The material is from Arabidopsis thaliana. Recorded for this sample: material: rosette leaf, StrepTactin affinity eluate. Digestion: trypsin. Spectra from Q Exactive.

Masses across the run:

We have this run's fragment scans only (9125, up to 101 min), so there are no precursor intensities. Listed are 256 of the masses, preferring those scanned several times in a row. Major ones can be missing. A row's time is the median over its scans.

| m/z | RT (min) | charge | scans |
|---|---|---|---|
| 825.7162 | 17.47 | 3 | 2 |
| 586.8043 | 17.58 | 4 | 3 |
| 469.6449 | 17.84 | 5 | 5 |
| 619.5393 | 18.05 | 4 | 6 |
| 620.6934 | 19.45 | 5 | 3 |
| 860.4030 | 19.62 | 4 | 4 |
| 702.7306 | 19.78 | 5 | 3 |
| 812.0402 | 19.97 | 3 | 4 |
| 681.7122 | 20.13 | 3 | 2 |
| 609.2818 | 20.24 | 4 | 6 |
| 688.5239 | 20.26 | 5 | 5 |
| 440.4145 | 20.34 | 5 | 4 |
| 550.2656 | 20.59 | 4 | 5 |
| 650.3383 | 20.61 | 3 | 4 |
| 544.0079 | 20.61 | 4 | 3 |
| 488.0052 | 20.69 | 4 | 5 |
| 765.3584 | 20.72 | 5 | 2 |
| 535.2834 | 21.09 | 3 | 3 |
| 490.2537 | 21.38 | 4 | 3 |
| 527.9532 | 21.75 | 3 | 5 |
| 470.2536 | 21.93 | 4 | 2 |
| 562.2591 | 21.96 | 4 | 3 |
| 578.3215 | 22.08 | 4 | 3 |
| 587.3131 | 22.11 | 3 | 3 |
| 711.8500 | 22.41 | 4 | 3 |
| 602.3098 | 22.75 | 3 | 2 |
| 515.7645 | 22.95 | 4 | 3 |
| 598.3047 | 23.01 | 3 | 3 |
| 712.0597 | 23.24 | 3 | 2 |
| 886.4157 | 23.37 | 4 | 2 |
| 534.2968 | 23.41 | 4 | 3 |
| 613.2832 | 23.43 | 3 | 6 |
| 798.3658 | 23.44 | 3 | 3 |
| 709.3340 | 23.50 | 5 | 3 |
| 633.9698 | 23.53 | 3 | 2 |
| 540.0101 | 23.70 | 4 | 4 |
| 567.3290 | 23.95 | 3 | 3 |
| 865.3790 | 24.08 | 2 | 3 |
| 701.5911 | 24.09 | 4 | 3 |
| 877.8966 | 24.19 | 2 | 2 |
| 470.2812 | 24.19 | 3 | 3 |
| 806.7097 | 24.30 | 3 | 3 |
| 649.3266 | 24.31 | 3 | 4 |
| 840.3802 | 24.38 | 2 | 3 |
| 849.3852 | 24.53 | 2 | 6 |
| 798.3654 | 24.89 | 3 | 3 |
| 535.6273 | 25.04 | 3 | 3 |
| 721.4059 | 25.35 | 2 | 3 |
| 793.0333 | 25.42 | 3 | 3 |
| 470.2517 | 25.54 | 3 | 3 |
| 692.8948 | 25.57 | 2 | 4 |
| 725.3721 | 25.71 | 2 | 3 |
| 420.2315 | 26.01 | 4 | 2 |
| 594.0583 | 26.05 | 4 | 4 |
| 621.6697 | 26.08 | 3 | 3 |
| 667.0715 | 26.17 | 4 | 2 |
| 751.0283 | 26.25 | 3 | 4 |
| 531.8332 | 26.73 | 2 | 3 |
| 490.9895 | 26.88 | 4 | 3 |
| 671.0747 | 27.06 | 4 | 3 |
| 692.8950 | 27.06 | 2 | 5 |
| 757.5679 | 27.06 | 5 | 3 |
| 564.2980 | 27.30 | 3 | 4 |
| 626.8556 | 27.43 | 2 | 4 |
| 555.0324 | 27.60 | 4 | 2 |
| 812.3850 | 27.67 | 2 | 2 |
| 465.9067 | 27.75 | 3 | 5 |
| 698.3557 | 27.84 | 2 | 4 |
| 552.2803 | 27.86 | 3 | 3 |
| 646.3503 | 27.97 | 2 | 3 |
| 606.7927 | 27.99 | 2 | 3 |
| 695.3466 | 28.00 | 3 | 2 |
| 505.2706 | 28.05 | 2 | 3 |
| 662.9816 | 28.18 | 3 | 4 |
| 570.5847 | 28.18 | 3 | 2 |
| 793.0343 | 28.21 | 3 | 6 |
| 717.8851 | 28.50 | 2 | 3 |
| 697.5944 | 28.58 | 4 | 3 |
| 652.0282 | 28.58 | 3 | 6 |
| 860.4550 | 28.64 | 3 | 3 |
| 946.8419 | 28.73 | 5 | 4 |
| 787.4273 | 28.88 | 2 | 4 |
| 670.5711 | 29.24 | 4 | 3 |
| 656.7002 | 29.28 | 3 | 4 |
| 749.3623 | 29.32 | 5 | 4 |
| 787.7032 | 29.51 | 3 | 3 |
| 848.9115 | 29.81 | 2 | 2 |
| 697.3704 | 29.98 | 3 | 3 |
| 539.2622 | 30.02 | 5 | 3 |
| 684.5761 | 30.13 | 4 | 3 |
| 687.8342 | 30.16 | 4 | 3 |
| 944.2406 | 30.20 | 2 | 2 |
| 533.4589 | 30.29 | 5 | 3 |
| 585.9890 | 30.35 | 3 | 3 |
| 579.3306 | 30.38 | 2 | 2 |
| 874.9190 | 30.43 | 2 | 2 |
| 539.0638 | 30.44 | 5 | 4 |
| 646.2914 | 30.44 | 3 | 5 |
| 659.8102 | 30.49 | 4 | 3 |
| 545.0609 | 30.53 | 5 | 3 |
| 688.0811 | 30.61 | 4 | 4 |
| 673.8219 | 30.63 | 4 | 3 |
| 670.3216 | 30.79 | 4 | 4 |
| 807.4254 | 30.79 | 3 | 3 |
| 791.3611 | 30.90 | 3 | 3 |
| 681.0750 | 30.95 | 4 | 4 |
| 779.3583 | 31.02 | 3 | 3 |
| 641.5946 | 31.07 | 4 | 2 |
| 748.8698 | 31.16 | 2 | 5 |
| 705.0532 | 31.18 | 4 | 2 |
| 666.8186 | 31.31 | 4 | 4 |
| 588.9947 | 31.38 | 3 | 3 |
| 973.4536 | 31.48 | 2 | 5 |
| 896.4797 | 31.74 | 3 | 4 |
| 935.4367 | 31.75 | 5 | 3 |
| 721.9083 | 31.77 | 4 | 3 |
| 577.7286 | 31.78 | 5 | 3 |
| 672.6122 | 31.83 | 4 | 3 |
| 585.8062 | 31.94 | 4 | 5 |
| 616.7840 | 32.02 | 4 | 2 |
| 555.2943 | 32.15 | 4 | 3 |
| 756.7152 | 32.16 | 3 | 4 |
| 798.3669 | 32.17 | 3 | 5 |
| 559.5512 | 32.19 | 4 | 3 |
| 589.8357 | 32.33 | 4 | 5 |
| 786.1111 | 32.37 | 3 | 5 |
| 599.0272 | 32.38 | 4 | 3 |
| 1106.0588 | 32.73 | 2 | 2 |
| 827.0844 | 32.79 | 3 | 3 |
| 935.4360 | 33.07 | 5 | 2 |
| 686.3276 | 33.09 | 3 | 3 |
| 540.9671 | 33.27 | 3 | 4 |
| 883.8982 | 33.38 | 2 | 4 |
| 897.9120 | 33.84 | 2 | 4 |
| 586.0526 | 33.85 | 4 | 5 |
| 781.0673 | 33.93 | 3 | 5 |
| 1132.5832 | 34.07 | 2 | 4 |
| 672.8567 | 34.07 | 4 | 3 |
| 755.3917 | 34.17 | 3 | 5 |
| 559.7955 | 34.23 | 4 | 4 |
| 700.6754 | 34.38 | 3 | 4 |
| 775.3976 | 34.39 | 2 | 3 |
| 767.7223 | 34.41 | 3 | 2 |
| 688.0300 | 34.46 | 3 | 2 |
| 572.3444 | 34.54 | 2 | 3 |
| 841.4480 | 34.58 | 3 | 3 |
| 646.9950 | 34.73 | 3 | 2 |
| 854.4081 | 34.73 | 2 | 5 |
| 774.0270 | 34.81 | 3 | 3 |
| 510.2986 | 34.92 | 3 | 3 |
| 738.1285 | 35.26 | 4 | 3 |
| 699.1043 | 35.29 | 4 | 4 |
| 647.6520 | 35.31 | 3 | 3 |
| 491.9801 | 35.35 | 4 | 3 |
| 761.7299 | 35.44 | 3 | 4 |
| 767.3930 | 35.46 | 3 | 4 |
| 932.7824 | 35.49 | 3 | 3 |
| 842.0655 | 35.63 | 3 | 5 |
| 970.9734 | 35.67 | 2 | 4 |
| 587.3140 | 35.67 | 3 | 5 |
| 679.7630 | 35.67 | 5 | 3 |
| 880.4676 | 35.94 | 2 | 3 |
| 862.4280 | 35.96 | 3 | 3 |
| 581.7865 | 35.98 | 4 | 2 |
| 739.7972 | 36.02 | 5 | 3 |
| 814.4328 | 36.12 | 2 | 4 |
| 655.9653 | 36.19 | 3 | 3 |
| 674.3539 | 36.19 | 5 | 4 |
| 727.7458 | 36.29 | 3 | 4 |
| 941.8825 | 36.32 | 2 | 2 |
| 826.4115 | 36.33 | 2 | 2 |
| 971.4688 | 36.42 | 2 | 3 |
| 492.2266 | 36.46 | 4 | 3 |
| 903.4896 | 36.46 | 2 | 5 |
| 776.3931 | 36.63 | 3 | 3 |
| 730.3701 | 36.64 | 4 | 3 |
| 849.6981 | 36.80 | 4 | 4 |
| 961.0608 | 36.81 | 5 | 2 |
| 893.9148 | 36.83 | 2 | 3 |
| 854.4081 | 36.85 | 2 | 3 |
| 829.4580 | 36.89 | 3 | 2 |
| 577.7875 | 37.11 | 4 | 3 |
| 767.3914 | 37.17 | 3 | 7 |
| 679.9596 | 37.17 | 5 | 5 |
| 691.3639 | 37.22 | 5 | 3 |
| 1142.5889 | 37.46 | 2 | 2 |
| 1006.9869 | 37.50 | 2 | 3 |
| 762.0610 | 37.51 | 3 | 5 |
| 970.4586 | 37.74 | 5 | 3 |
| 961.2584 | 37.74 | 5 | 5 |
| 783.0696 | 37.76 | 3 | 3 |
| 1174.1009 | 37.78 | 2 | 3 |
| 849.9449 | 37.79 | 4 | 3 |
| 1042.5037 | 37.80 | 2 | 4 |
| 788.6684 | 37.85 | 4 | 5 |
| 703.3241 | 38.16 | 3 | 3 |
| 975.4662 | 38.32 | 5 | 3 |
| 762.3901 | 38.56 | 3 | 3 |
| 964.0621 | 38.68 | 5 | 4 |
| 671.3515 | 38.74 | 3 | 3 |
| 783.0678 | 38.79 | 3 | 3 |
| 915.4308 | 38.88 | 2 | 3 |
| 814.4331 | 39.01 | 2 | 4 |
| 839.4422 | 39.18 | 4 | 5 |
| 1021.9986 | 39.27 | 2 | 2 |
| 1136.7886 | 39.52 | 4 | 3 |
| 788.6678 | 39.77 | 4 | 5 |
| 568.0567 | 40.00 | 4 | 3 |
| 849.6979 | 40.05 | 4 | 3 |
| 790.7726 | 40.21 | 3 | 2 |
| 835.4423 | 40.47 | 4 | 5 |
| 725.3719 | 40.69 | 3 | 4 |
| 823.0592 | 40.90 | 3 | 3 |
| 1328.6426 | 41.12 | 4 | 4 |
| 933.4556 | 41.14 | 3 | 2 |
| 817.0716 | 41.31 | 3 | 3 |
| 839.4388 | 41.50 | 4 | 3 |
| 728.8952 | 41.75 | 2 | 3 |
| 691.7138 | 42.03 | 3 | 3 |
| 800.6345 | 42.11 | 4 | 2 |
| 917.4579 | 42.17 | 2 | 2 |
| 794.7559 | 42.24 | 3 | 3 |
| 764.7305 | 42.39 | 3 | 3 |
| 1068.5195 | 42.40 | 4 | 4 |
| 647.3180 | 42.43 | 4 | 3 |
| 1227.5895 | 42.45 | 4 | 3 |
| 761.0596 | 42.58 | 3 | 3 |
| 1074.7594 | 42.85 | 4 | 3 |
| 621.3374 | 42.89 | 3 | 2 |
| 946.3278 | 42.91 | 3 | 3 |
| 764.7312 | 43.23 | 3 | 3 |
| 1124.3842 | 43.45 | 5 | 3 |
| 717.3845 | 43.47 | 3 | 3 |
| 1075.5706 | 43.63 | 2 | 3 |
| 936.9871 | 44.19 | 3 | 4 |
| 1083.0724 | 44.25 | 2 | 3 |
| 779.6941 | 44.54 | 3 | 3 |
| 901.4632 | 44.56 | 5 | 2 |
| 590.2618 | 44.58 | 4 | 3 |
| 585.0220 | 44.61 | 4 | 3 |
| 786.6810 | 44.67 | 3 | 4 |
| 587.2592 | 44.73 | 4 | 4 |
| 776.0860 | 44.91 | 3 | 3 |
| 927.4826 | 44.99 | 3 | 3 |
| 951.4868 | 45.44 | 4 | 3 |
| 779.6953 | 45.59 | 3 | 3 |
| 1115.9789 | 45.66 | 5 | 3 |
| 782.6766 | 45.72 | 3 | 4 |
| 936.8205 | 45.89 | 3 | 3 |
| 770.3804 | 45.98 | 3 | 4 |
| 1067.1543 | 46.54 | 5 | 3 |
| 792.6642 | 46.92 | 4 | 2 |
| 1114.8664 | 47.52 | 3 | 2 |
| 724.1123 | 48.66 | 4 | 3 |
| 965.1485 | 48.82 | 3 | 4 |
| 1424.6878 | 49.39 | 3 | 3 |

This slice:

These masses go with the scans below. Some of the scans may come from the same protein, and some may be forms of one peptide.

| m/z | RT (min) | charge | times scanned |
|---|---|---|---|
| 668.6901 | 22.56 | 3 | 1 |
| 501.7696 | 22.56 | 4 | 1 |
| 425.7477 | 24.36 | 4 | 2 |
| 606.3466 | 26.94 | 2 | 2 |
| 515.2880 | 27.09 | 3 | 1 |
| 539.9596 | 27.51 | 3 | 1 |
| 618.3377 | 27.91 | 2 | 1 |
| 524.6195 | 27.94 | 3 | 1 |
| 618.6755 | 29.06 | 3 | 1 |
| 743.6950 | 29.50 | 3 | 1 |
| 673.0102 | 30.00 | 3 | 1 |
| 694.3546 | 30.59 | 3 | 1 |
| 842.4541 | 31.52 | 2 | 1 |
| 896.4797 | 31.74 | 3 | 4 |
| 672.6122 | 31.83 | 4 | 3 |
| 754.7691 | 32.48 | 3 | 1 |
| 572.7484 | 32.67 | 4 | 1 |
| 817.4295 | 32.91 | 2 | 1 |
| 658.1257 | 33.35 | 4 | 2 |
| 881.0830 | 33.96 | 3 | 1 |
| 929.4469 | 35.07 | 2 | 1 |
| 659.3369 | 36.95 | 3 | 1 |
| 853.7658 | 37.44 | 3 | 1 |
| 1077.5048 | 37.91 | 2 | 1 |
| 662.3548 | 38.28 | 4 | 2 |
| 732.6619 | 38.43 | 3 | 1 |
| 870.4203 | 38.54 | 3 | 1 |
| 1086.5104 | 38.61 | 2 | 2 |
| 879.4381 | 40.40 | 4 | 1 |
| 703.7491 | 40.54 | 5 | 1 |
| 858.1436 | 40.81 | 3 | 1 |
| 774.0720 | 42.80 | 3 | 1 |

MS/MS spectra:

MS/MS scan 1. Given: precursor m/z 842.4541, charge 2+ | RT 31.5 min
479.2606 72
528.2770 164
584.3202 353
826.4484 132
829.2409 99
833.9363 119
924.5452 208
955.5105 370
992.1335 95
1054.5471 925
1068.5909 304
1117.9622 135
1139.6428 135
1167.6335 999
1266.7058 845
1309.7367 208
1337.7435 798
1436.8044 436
First choice: VVLQRDDVELVAVND (probable, 90%)
Source protein: Glyceraldehyde-3-phosphate dehydrogenase GAPC2, cytosolic (GAPC2, Q9FX54) (or a close relative)
Assigned peaks:
b7	826.4484
b9	1054.5471
b10	1167.6335
b10++	584.3202
b11	1266.7058
b12	1337.7435
b13	1436.8044
a10	1139.6428
a12	1309.7367
parent-NH3++	833.9363

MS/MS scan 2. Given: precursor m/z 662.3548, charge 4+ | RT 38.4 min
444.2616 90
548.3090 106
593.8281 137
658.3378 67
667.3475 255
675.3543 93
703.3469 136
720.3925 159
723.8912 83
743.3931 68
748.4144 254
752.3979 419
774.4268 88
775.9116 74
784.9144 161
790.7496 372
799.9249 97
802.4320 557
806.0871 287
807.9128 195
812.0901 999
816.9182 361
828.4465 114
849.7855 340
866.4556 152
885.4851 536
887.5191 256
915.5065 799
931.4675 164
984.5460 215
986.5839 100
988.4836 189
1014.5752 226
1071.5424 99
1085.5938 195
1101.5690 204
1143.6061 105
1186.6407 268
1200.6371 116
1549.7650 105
First choice: VINDRFGIVEGLM[Oxidation]TTVHSITATQK (secure, 99%)
Source protein: Glyceraldehyde-3-phosphate dehydrogenase GAPC2, cytosolic (GAPC2, Q9FX54) (or a close relative)
Assigned peaks:
y5	548.3090
y7	748.4144
y8	885.4851
y9	984.5460
y10	1085.5938
y11	1186.6407
y11++	593.8281
y12++	667.3475
y13++	723.8912
y14++	752.3979
y15++	816.9182
y16++	866.4556
y22+++	812.0901
y23+++	849.7855
b7	802.4320
b8	915.5065
b9	1014.5752
b10	1143.6061
b11	1200.6371
y12-H2O++	658.3378
y14-H2O++	743.3931
y15-H2O++	807.9128
a7	774.4268
a9	986.5839

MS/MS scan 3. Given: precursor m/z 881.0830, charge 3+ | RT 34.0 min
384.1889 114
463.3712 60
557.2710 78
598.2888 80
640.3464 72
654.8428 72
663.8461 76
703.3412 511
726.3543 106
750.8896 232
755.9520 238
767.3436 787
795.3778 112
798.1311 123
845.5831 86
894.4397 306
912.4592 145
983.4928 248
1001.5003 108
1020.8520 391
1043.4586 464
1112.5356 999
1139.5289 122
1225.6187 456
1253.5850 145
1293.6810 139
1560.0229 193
First choice: AFHEQLSVAEITNSAFEPASM[Oxidation]M[Oxidation]AK (probable, 90%)
Source protein: Tubulin alpha-2 chain (TUBA2, B9DGT7) (or a close relative)
Assigned peaks:
y7	767.3436
y9	1043.4586
b6	726.3543
b8	912.4592
b9	983.4928
b10	1112.5356
b11	1225.6187
b12++	663.8461
y7-CH4SO	703.3412
b7-H2O	795.3778
b8-H2O	894.4397

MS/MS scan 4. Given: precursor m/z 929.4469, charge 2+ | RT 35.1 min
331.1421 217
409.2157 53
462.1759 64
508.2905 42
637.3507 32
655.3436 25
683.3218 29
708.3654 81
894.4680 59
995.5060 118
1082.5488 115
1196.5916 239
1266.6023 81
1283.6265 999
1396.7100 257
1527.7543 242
First choice: AVC[Carbamidomethyl]MISNSTSVAEVFSR (secure, 99%)
Source protein: Tubulin alpha-2 chain (TUBA2, B9DGT7) (or a close relative)
Assigned peaks:
y3	409.2157
y4	508.2905
y6	708.3654
y8	894.4680
y9	995.5060
y10	1082.5488
y11	1196.5916
y12	1283.6265
y13	1396.7100
y14	1527.7543
b3	331.1421
b4	462.1759
y12-NH3	1266.6023

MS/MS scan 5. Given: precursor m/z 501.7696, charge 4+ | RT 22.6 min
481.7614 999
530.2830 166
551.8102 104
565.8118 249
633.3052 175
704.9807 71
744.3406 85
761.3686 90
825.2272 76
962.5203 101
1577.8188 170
First choice: ALQHLRENPALQDEIEK (probable, 90%)
Source protein: DNA repair protein recA homolog 1, chloroplastic (RECA, Q39199)
Assigned peaks:
y5	633.3052
y6	761.3686
b8	962.5203
b8++	481.7614
b9++	530.2830
b10++	565.8118
y6-NH3	744.3406

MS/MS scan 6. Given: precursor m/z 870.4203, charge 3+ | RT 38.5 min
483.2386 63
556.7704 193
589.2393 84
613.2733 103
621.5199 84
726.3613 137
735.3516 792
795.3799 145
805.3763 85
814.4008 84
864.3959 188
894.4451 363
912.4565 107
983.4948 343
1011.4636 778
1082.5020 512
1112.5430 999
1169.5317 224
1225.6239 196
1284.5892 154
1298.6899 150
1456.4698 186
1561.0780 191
Compared with scan 3, the neutral mass is about 31.99 Da lighter. Shared peaks include scan 3's b6, b8, b9, b10 and b11. Shifted by that mass: scan 3's y7 to 735.3516, y9 to 1011.4636.
First choice: AFHEQLSVAEITNSAFEPASMMAK (probable, 90%)
Source protein: Tubulin alpha-2 chain (TUBA2, B9DGT7) (or a close relative)
Assigned peaks:
y7	735.3516
y8	864.3959
y9	1011.4636
y10	1082.5020
y11	1169.5317
b5	613.2733
b6	726.3613
b8	912.4565
b9	983.4948
b10	1112.5430
b10++	556.7704
b11	1225.6239
b7-H2O	795.3799
b8-H2O	894.4451

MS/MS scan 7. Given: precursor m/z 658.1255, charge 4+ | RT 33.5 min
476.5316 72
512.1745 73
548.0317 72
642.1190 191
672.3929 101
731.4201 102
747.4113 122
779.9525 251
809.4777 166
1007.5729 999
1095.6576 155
First choice: GM[Oxidation]VLAKPGSITPHTKFEAIIYVLK (uncertain, 60%)
Source protein: Elongation factor Tu, chloroplastic (TUFA, P17745), if the peptide is right
Assigned peaks:
y9	1095.6576
y12++	731.4201
y13++	779.9525
y18++	1007.5729

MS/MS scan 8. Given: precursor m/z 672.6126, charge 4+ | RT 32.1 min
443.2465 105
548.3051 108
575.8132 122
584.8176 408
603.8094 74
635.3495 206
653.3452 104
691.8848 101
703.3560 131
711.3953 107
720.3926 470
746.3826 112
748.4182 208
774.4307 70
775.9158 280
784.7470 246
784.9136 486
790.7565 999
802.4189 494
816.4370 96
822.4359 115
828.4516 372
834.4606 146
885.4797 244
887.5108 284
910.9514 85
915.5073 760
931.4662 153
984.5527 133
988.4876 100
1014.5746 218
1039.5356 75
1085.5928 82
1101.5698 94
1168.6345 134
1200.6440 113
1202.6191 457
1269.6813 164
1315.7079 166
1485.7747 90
First choice: unidentified

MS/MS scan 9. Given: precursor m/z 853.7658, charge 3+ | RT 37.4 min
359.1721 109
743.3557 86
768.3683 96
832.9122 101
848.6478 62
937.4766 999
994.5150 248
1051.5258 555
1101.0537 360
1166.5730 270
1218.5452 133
First choice: INMVDLPLGATEDRVC[Carbamidomethyl]GTIDIEK (uncertain, 60%)
Source protein: Magnesium-chelatase subunit ChlI-1, chloroplastic (CHLI1, P16127) (or a close relative), if the peptide is right
Assigned peaks:
y13++	768.3683
y19++	1051.5258
y20++	1101.0537
y21++	1166.5730
b3	359.1721

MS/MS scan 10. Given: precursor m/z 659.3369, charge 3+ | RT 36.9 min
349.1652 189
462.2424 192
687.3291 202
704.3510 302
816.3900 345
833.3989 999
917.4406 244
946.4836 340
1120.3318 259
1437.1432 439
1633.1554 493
First choice: HLSSLYDTLLEQNLC[Carbamidomethyl]R[Methyl] (uncertain, 40%)
Source protein: 26S proteasome non-ATPase regulatory subunit 11 homolog (RPN6, Q9LP45), if the peptide is right
Assigned peaks:
y2	349.1652
y3	462.2424
y5	704.3510
y6	833.3989
y7	946.4836
b7	816.3900
b8	917.4406
y5-NH3	687.3291

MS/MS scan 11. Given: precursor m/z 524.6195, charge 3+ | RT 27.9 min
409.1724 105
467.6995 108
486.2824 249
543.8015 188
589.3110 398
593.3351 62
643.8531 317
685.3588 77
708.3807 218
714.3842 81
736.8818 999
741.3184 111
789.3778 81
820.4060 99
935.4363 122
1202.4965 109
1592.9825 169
First choice: VGETVDLVGLRET[Formyl]R (favoured, 75%)
Source protein: Elongation factor Tu, chloroplastic (TUFA, P17745), if the peptide is right
Assigned peaks:
y4	589.3110
y8++	486.2824
y9++	543.8015
y10++	593.3351
y11++	643.8531
y12++	708.3807
y13++	736.8818
y5-NH3	685.3588

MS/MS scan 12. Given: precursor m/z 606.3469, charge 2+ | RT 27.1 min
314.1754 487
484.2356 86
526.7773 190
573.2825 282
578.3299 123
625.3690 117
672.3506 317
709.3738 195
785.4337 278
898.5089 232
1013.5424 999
First choice: VVDLIVHMSKA (secure, 99%)
Source protein: Glyceraldehyde-3-phosphate dehydrogenase GAPC2, cytosolic (GAPC2, Q9FX54) (or a close relative)
Assigned peaks:
y5	573.2825
y6	672.3506
y7	785.4337
y8	898.5089
y9	1013.5424
b3	314.1754
int. HMSK	484.2356

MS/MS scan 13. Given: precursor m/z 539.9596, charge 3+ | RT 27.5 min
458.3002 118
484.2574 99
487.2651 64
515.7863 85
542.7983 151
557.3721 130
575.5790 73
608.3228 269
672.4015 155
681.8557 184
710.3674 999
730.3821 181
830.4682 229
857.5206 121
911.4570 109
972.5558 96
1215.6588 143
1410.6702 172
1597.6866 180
First choice: VVGFDQDK[Carbamidomethyl]DVAVLR (favoured, 70%)
Source protein: Protease Do-like 1, chloroplastic (DEGP1, O22609), if the peptide is right
Assigned peaks:
y4	458.3002
y5	557.3721
y6	672.4015
y7	857.5206
y8	972.5558
y10++	608.3228
y11++	681.8557
y12++	710.3674

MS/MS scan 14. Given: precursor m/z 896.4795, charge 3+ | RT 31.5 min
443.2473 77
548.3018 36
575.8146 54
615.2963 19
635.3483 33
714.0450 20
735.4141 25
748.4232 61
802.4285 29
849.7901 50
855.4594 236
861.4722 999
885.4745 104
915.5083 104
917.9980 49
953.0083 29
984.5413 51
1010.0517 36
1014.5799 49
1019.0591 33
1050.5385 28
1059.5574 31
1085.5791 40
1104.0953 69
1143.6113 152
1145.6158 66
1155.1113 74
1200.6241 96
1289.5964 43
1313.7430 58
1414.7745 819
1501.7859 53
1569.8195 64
First choice: unidentified

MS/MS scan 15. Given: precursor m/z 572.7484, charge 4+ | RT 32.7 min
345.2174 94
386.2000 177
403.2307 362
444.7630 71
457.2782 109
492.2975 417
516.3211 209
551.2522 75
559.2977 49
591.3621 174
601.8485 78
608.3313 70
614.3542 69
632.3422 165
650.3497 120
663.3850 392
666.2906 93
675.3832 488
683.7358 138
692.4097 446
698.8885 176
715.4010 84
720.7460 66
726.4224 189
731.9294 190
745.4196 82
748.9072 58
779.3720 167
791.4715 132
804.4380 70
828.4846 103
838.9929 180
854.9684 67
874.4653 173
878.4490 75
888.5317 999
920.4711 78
First choice: no peptide assigned
Part of the spectrum fits: IKDEKTLLFGEKPVTVFGIR (4+, m/z 573.34): y5 591.3621, b5 614.3542, y6 692.4097, b6 715.4010, b7 828.4846, y8 888.5317

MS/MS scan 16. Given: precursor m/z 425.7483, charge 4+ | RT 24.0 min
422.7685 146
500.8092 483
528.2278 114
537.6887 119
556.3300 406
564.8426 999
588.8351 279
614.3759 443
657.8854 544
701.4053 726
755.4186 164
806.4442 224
First choice: ANLSSVQIDRELKVK (probable, 90%)
Source protein: Magnesium-chelatase subunit ChlI-1, chloroplastic (CHLI1, P16127)
Assigned peaks:
y8++	500.8092
y9++	564.8426
y10++	614.3759
y11++	657.8854
y12++	701.4053
y9-NH3++	556.3300
y14-NH3++	806.4442

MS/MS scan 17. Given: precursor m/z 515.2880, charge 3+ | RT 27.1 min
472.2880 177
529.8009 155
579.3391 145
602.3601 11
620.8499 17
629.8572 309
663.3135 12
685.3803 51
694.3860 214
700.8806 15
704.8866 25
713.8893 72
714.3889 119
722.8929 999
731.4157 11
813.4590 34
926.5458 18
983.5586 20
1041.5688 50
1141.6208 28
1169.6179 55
First choice: VGETVDLVGLRETR (secure, 99%)
Source protein: Elongation factor Tu, chloroplastic (TUFA, P17745)
Assigned peaks:
y6	731.4157
y8++	472.2880
y9++	529.8009
y10++	579.3391
y11++	629.8572
y12++	694.3860
y13++	722.8929
b10	983.5586
b13++	685.3803
y6-NH3	714.3889
y7-NH3	813.4590
y8-NH3	926.5458
y9-NH3	1041.5688
y11-H2O++	620.8499
y13-H2O++	713.8893

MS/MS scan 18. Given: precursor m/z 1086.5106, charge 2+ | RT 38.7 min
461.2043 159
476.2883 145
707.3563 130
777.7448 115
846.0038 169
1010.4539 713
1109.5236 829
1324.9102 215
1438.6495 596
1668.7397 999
First choice: GILGYTEDDVVSTDFVGDNR (probable, 90%)
Source protein: Glyceraldehyde-3-phosphate dehydrogenase GAPC2, cytosolic (GAPC2, Q9FX54) (or a close relative)
Assigned peaks:
y6	707.3563
y9	1010.4539
y10	1109.5236
y13	1438.6495
y15	1668.7397

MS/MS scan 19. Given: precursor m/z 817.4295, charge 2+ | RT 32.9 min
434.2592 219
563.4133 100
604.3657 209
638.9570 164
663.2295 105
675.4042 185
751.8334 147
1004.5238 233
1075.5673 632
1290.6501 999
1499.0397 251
First choice: IMVSQADDVAGIISSK (probable, 90%)
Source protein: 26S proteasome non-ATPase regulatory subunit 11 homolog (RPN6, Q9LP45)
Assigned peaks:
y4	434.2592
y6	604.3657
y7	675.4042
y10	1004.5238
y11	1075.5673
y13	1290.6501

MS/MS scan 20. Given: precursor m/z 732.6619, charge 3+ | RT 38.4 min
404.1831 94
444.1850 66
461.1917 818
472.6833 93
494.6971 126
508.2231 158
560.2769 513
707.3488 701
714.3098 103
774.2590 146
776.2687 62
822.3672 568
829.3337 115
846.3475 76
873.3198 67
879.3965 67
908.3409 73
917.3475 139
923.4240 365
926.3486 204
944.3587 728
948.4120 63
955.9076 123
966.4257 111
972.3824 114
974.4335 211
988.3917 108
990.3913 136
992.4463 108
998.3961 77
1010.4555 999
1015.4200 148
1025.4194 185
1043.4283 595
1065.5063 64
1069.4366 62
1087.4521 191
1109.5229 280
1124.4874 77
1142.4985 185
First choice: GILGYTEDDVVSTDFVGDNR with an aluminium ion in place of three protons (+23.958 Da); the site is not settled (uncertain, 40%)
Source protein: Glyceraldehyde-3-phosphate dehydrogenase GAPC2, cytosolic (GAPC2, Q9FX54) (or a close relative), if the peptide is right
Assigned peaks:
y5	560.2769
y6	707.3488
y7	822.3672
y8	923.4240
y9	1010.4555
y10	1109.5229
b9	988.3917
b10	1087.4521
y4-NH3	444.1850
y9-H2O	992.4463
b10-H2O	1069.4366

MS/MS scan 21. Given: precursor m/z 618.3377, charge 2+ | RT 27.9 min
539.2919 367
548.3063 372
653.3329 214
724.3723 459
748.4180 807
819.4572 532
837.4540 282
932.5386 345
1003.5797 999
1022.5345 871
First choice: TMALASIGSSVAK (probable, 90%)
Source protein: Elongation factor Tu, chloroplastic (TUFA, P17745)
Assigned peaks:
y6	548.3063
y8	748.4180
y9	819.4572
y10	932.5386
y11	1003.5797

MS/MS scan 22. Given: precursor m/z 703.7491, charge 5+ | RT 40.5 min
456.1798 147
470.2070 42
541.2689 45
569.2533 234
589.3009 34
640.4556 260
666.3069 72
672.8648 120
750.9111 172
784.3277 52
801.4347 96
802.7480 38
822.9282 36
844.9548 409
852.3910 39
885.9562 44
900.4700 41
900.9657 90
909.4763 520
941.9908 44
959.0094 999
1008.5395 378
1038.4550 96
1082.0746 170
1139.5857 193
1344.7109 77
First choice: NPEDIPWGEAGADFVVESTGVFTDKDKAAAHLK (probable, 90%)
Source protein: Glyceraldehyde-3-phosphate dehydrogenase GAPC2, cytosolic (GAPC2, Q9FX54)
Assigned peaks:
y12	1344.7109
y12++	672.8648
y14++	750.9111
y15++	801.4347
y16++	844.9548
y17++	909.4763
y18++	959.0094
y19++	1008.5395
y20++	1082.0746
y21++	1139.5857
y23+++	802.7480
b4	456.1798
b5	569.2533
b6	666.3069
b7	852.3910
b9	1038.4550
y17-H2O++	900.4700
y17-NH3++	900.9657

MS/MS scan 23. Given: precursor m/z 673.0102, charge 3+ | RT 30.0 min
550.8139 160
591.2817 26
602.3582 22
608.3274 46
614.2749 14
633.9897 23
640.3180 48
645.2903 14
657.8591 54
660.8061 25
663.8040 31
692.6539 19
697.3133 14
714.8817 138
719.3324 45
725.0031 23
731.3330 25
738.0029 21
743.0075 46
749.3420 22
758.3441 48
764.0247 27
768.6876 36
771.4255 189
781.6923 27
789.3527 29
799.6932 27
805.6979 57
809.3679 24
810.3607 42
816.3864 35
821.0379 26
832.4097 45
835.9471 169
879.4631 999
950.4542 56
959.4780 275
First choice: VC[Carbamidomethyl]SELNVDGLRGDIVTNR (secure, 99%)
Source protein: Magnesium-chelatase subunit ChlI-1, chloroplastic (CHLI1, P16127)
Assigned peaks:
y5	602.3582
y10++	550.8139
y11++	608.3274
y12++	657.8591
y13++	714.8817
y14++	771.4255
y15++	835.9471
y16++	879.4631
y17++	959.4780

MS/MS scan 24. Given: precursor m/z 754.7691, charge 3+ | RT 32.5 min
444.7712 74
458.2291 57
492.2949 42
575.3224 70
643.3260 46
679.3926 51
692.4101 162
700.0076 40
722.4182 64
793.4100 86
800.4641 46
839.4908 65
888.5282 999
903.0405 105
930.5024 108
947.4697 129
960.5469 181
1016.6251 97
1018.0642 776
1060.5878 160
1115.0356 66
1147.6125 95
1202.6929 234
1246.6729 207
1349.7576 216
First choice: VKDDKTLLFGEKPVTVFGIR (secure, 99%)
Source protein: Glyceraldehyde-3-phosphate dehydrogenase GAPC2, cytosolic (GAPC2, Q9FX54)
Assigned peaks:
y4	492.2949
y6	692.4101
y8	888.5282
y8++	444.7712
y9	1016.6251
y11	1202.6929
y12	1349.7576
y16++	903.0405
y17++	960.5469
y18++	1018.0642
b4	458.2291
b7	800.4641
b11	1246.6729

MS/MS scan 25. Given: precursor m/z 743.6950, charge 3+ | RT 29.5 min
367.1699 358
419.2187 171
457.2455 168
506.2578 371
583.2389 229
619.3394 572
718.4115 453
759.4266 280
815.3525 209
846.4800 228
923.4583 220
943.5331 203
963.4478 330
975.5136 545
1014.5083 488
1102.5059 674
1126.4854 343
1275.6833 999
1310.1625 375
First choice: [Gln->pyro-Glu]-QATTSEYKAYQEQVLSNSAK (probable, 90%)
Source protein: Serine hydroxymethyltransferase 1, mitochondrial (SHM1, Q9SZJ5)
Assigned peaks:
y4	419.2187
y5	506.2578
y6	619.3394
y7	718.4115
y8	846.4800
y9	975.5136
b9	963.4478
b10	1126.4854
b6-H2O	583.2389

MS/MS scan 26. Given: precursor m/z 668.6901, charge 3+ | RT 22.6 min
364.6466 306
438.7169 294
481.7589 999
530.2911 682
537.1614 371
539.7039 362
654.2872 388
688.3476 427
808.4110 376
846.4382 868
First choice: ALQHLRENPALQDEIEK (probable, 90%)
Source protein: DNA repair protein recA homolog 1, chloroplastic (RECA, Q39199)
Assigned peaks:
y14++	846.4382
b8++	481.7589
b9++	530.2911
b14++	808.4110

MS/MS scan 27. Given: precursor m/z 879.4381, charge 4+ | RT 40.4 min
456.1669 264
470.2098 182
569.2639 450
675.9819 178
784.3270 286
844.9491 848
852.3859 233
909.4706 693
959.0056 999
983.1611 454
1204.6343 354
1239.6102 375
The same neutral mass as scan 22, at another charge and at about the same time. The peaks in common include that scan's b7, y16++, y17++ and y18++.
First choice: NPEDIPWGEAGADFVVESTGVFTDKDKAAAHLK (uncertain, 60%)
Source protein: Glyceraldehyde-3-phosphate dehydrogenase GAPC2, cytosolic (GAPC2, Q9FX54), if the peptide is right
Assigned peaks:
y16++	844.9491
y17++	909.4706
y18++	959.0056
b4	456.1669
b7	852.3859

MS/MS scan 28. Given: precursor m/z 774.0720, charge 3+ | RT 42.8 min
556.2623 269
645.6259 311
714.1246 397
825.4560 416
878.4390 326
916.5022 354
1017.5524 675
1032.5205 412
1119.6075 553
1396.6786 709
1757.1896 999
First choice: ILAAGAEQAVDYTTEDIELAVK (uncertain, 60%)
Source protein: Zinc-binding dehydrogenase, putative (Q8LBA4), if the peptide is right
Assigned peaks:
y8	916.5022
y9	1017.5524
y12	1396.6786
b9	825.4560

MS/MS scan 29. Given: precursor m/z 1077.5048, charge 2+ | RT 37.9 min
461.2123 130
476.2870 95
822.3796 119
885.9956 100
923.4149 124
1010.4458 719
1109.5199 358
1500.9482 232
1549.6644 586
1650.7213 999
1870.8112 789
First choice: GILGYTED[Dehydrated]DVVSTDFVGDNR (outside chance, 15%) / GILGYTEDD[Dehydrated]VVSTDFVGDNR (outside chance, 15%) / GILGYTE[Dehydrated]DDVVSTDFVGDNR (outside chance, 10%)
Source protein: Glyceraldehyde-3-phosphate dehydrogenase GAPC2, cytosolic (GAPC2, Q9FX54) (or a close relative), if the peptide is right
Assigned peaks (first sequence):
y4	461.2123
y7	822.3796
y8	923.4149
y9	1010.4458
y10	1109.5199
y14	1549.6644
y15	1650.7213
y17	1870.8112

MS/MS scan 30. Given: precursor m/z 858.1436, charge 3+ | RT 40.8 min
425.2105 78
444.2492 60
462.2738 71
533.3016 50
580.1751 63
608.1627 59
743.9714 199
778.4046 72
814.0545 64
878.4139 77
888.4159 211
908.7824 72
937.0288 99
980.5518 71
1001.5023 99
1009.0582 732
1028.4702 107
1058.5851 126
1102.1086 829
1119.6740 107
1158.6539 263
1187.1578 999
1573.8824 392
First choice: AQGLSVGSSLVEEDKLELATTLLAK (probable, 90%)
Source protein: Phosphoglycerate kinase 2, chloroplastic (At1g56190, P50318)
Assigned peaks:
y14	1573.8824
y17++	937.0288
y18++	980.5518
y19++	1009.0582
y20++	1058.5851
y21++	1102.1086
y22++	1158.6539
y23++	1187.1578

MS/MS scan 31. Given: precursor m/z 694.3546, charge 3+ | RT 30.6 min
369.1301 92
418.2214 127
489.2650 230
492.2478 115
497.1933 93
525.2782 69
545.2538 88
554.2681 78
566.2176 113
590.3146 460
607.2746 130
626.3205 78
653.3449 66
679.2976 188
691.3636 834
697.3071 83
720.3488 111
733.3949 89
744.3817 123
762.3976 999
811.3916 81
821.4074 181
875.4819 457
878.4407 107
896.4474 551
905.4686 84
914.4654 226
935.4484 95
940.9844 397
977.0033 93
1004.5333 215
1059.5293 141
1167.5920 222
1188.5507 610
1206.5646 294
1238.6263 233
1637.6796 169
First choice: EAADQSLKAYEIATTAAEAK (secure, 99%)
Source protein: phosphoenolpyruvate carboxylase (AT9943_LOCUS9249, A0A7G2EJX0)
Assigned peaks:
y5	489.2650
y6	590.3146
y7	691.3636
y8	762.3976
y9	875.4819
y10	1004.5333
y11	1167.5920
y12	1238.6263
y17++	905.4686
y18++	940.9844
b9	914.4654
b11	1206.5646
y8-H2O	744.3817
b5-H2O	497.1933
b7-H2O	697.3071
b9-H2O	896.4474
b11-H2O	1188.5507
int. KAYE	492.2478

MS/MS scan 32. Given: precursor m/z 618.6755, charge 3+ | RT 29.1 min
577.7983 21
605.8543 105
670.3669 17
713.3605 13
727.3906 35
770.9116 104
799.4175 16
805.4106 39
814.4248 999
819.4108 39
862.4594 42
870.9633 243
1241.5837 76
First choice: ILSSNEPILRDNDVLR (probable, 90%)
Source protein: Fumarylacetoacetase (FAH, Q8RW90)
Assigned peaks:
y10++	605.8543
y11++	670.3669
y12++	727.3906
y13++	770.9116
y14++	814.4248
y15++	870.9633
y6-H2O	713.3605
y14-H2O++	805.4106
y15-NH3++	862.4594

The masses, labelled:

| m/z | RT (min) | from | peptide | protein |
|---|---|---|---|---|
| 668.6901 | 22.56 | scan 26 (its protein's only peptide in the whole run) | ALQHLRENPALQDEIEK | RECA (rests on one peptide) |
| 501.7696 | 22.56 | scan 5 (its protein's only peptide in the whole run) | ALQHLRENPALQDEIEK | RECA (rests on one peptide) |
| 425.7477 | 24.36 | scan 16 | ANLSSVQIDRELKVK | CHLI1 |
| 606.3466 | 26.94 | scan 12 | VVDLIVHMSKA | GAPC2 (or a close relative) |
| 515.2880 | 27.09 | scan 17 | VGETVDLVGLRETR | TUFA |
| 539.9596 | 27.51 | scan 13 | VVGFDQDK[Carbamidomethyl]DVAVLR (uncertain) | DEGP1, if the peptide is right |
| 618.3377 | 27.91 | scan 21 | TMALASIGSSVAK | TUFA |
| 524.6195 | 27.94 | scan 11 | VGETVDLVGLRET[Formyl]R (uncertain) | TUFA, if the peptide is right |
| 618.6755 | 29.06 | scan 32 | ILSSNEPILRDNDVLR | FAH |
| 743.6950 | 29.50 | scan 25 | [Gln->pyro-Glu]-QATTSEYKAYQEQVLSNSAK | SHM1 |
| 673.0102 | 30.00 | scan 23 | VC[Carbamidomethyl]SELNVDGLRGDIVTNR | CHLI1 |
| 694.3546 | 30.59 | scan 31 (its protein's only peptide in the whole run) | EAADQSLKAYEIATTAAEAK | phosphoenolpyruvate carboxylase (A0A7G2EJX0) (rests on one peptide) |
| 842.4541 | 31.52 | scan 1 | VVLQRDDVELVAVND | GAPC2 (or a close relative) |
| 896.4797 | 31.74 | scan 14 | unknown | - |
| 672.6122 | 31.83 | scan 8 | unknown | - |
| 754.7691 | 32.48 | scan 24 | VKDDKTLLFGEKPVTVFGIR | GAPC2 |
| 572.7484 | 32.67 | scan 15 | unknown | - |
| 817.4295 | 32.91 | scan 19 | IMVSQADDVAGIISSK | RPN6 |
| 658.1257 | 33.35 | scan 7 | GM[Oxidation]VLAKPGSITPHTKFEAIIYVLK (uncertain) | TUFA, if the peptide is right |
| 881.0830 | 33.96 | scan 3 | AFHEQLSVAEITNSAFEPASM[Oxidation]M[Oxidation]AK | TUBA2 (or a close relative) |
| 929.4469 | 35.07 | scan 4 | AVC[Carbamidomethyl]MISNSTSVAEVFSR | TUBA2 (or a close relative) |
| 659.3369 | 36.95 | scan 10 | HLSSLYDTLLEQNLC[Carbamidomethyl]R[Methyl] (only a guess) | RPN6, if the peptide is right |
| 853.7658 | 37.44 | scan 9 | INMVDLPLGATEDRVC[Carbamidomethyl]GTIDIEK (uncertain) | CHLI1 (or a close relative), if the peptide is right |
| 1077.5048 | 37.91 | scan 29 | GILGYTED[Dehydrated]DVVSTDFVGDNR (only a guess) | GAPC2 (or a close relative), if the peptide is right |
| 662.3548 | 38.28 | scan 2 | VINDRFGIVEGLM[Oxidation]TTVHSITATQK | GAPC2 (or a close relative) |
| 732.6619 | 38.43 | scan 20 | GILGYTEDDVVSTDFVGDNR + an aluminium ion in place of three protons (+23.958 Da) (site open) (only a guess) | GAPC2 (or a close relative), if the peptide is right |
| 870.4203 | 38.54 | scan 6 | AFHEQLSVAEITNSAFEPASMMAK | TUBA2 (or a close relative) |
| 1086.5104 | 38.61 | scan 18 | GILGYTEDDVVSTDFVGDNR | GAPC2 (or a close relative) |
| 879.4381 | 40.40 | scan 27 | NPEDIPWGEAGADFVVESTGVFTDKDKAAAHLK (uncertain) | GAPC2, if the peptide is right |
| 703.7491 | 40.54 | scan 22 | NPEDIPWGEAGADFVVESTGVFTDKDKAAAHLK | GAPC2 |
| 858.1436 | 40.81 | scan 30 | AQGLSVGSSLVEEDKLELATTLLAK | At1g56190 |
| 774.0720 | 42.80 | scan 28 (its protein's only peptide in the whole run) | ILAAGAEQAVDYTTEDIELAVK (uncertain) | Zinc-binding dehydrogenase, putative (Q8LBA4), if the peptide is right (rests on one peptide) |

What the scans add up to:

- Scans 1, 2, 12, 18, 22 and 24: 6 peptides of Glyceraldehyde-3-phosphate dehydrogenase GAPC2, cytosolic (GAPC2, Q9FX54). These scans cover residues 23-37, 65-117, 167-190, 276-295 and 328-338 of its 338 residues. 4 of the peptides could also come from a close relative. Scans 20, 27 and 29 may belong here too.
- Scans 3, 4 and 6: 2 peptides of Tubulin alpha-2 chain (TUBA2, B9DGT7). These scans cover residues 281-304 and 374-390 of its 450 residues. Each could also come from a close relative.
- Scans 16 and 23: 2 peptides of Magnesium-chelatase subunit ChlI-1, chloroplastic (CHLI1, P16127). These scans cover residues 335-349 and 353-370 of its 424 residues. Scan 9 may belong here too.
- Scans 17 and 21: 2 peptides of Elongation factor Tu, chloroplastic (TUFA, P17745). These scans cover residues 100-112 and 316-329 of its 476 residues. Scans 7 and 11 may belong here too.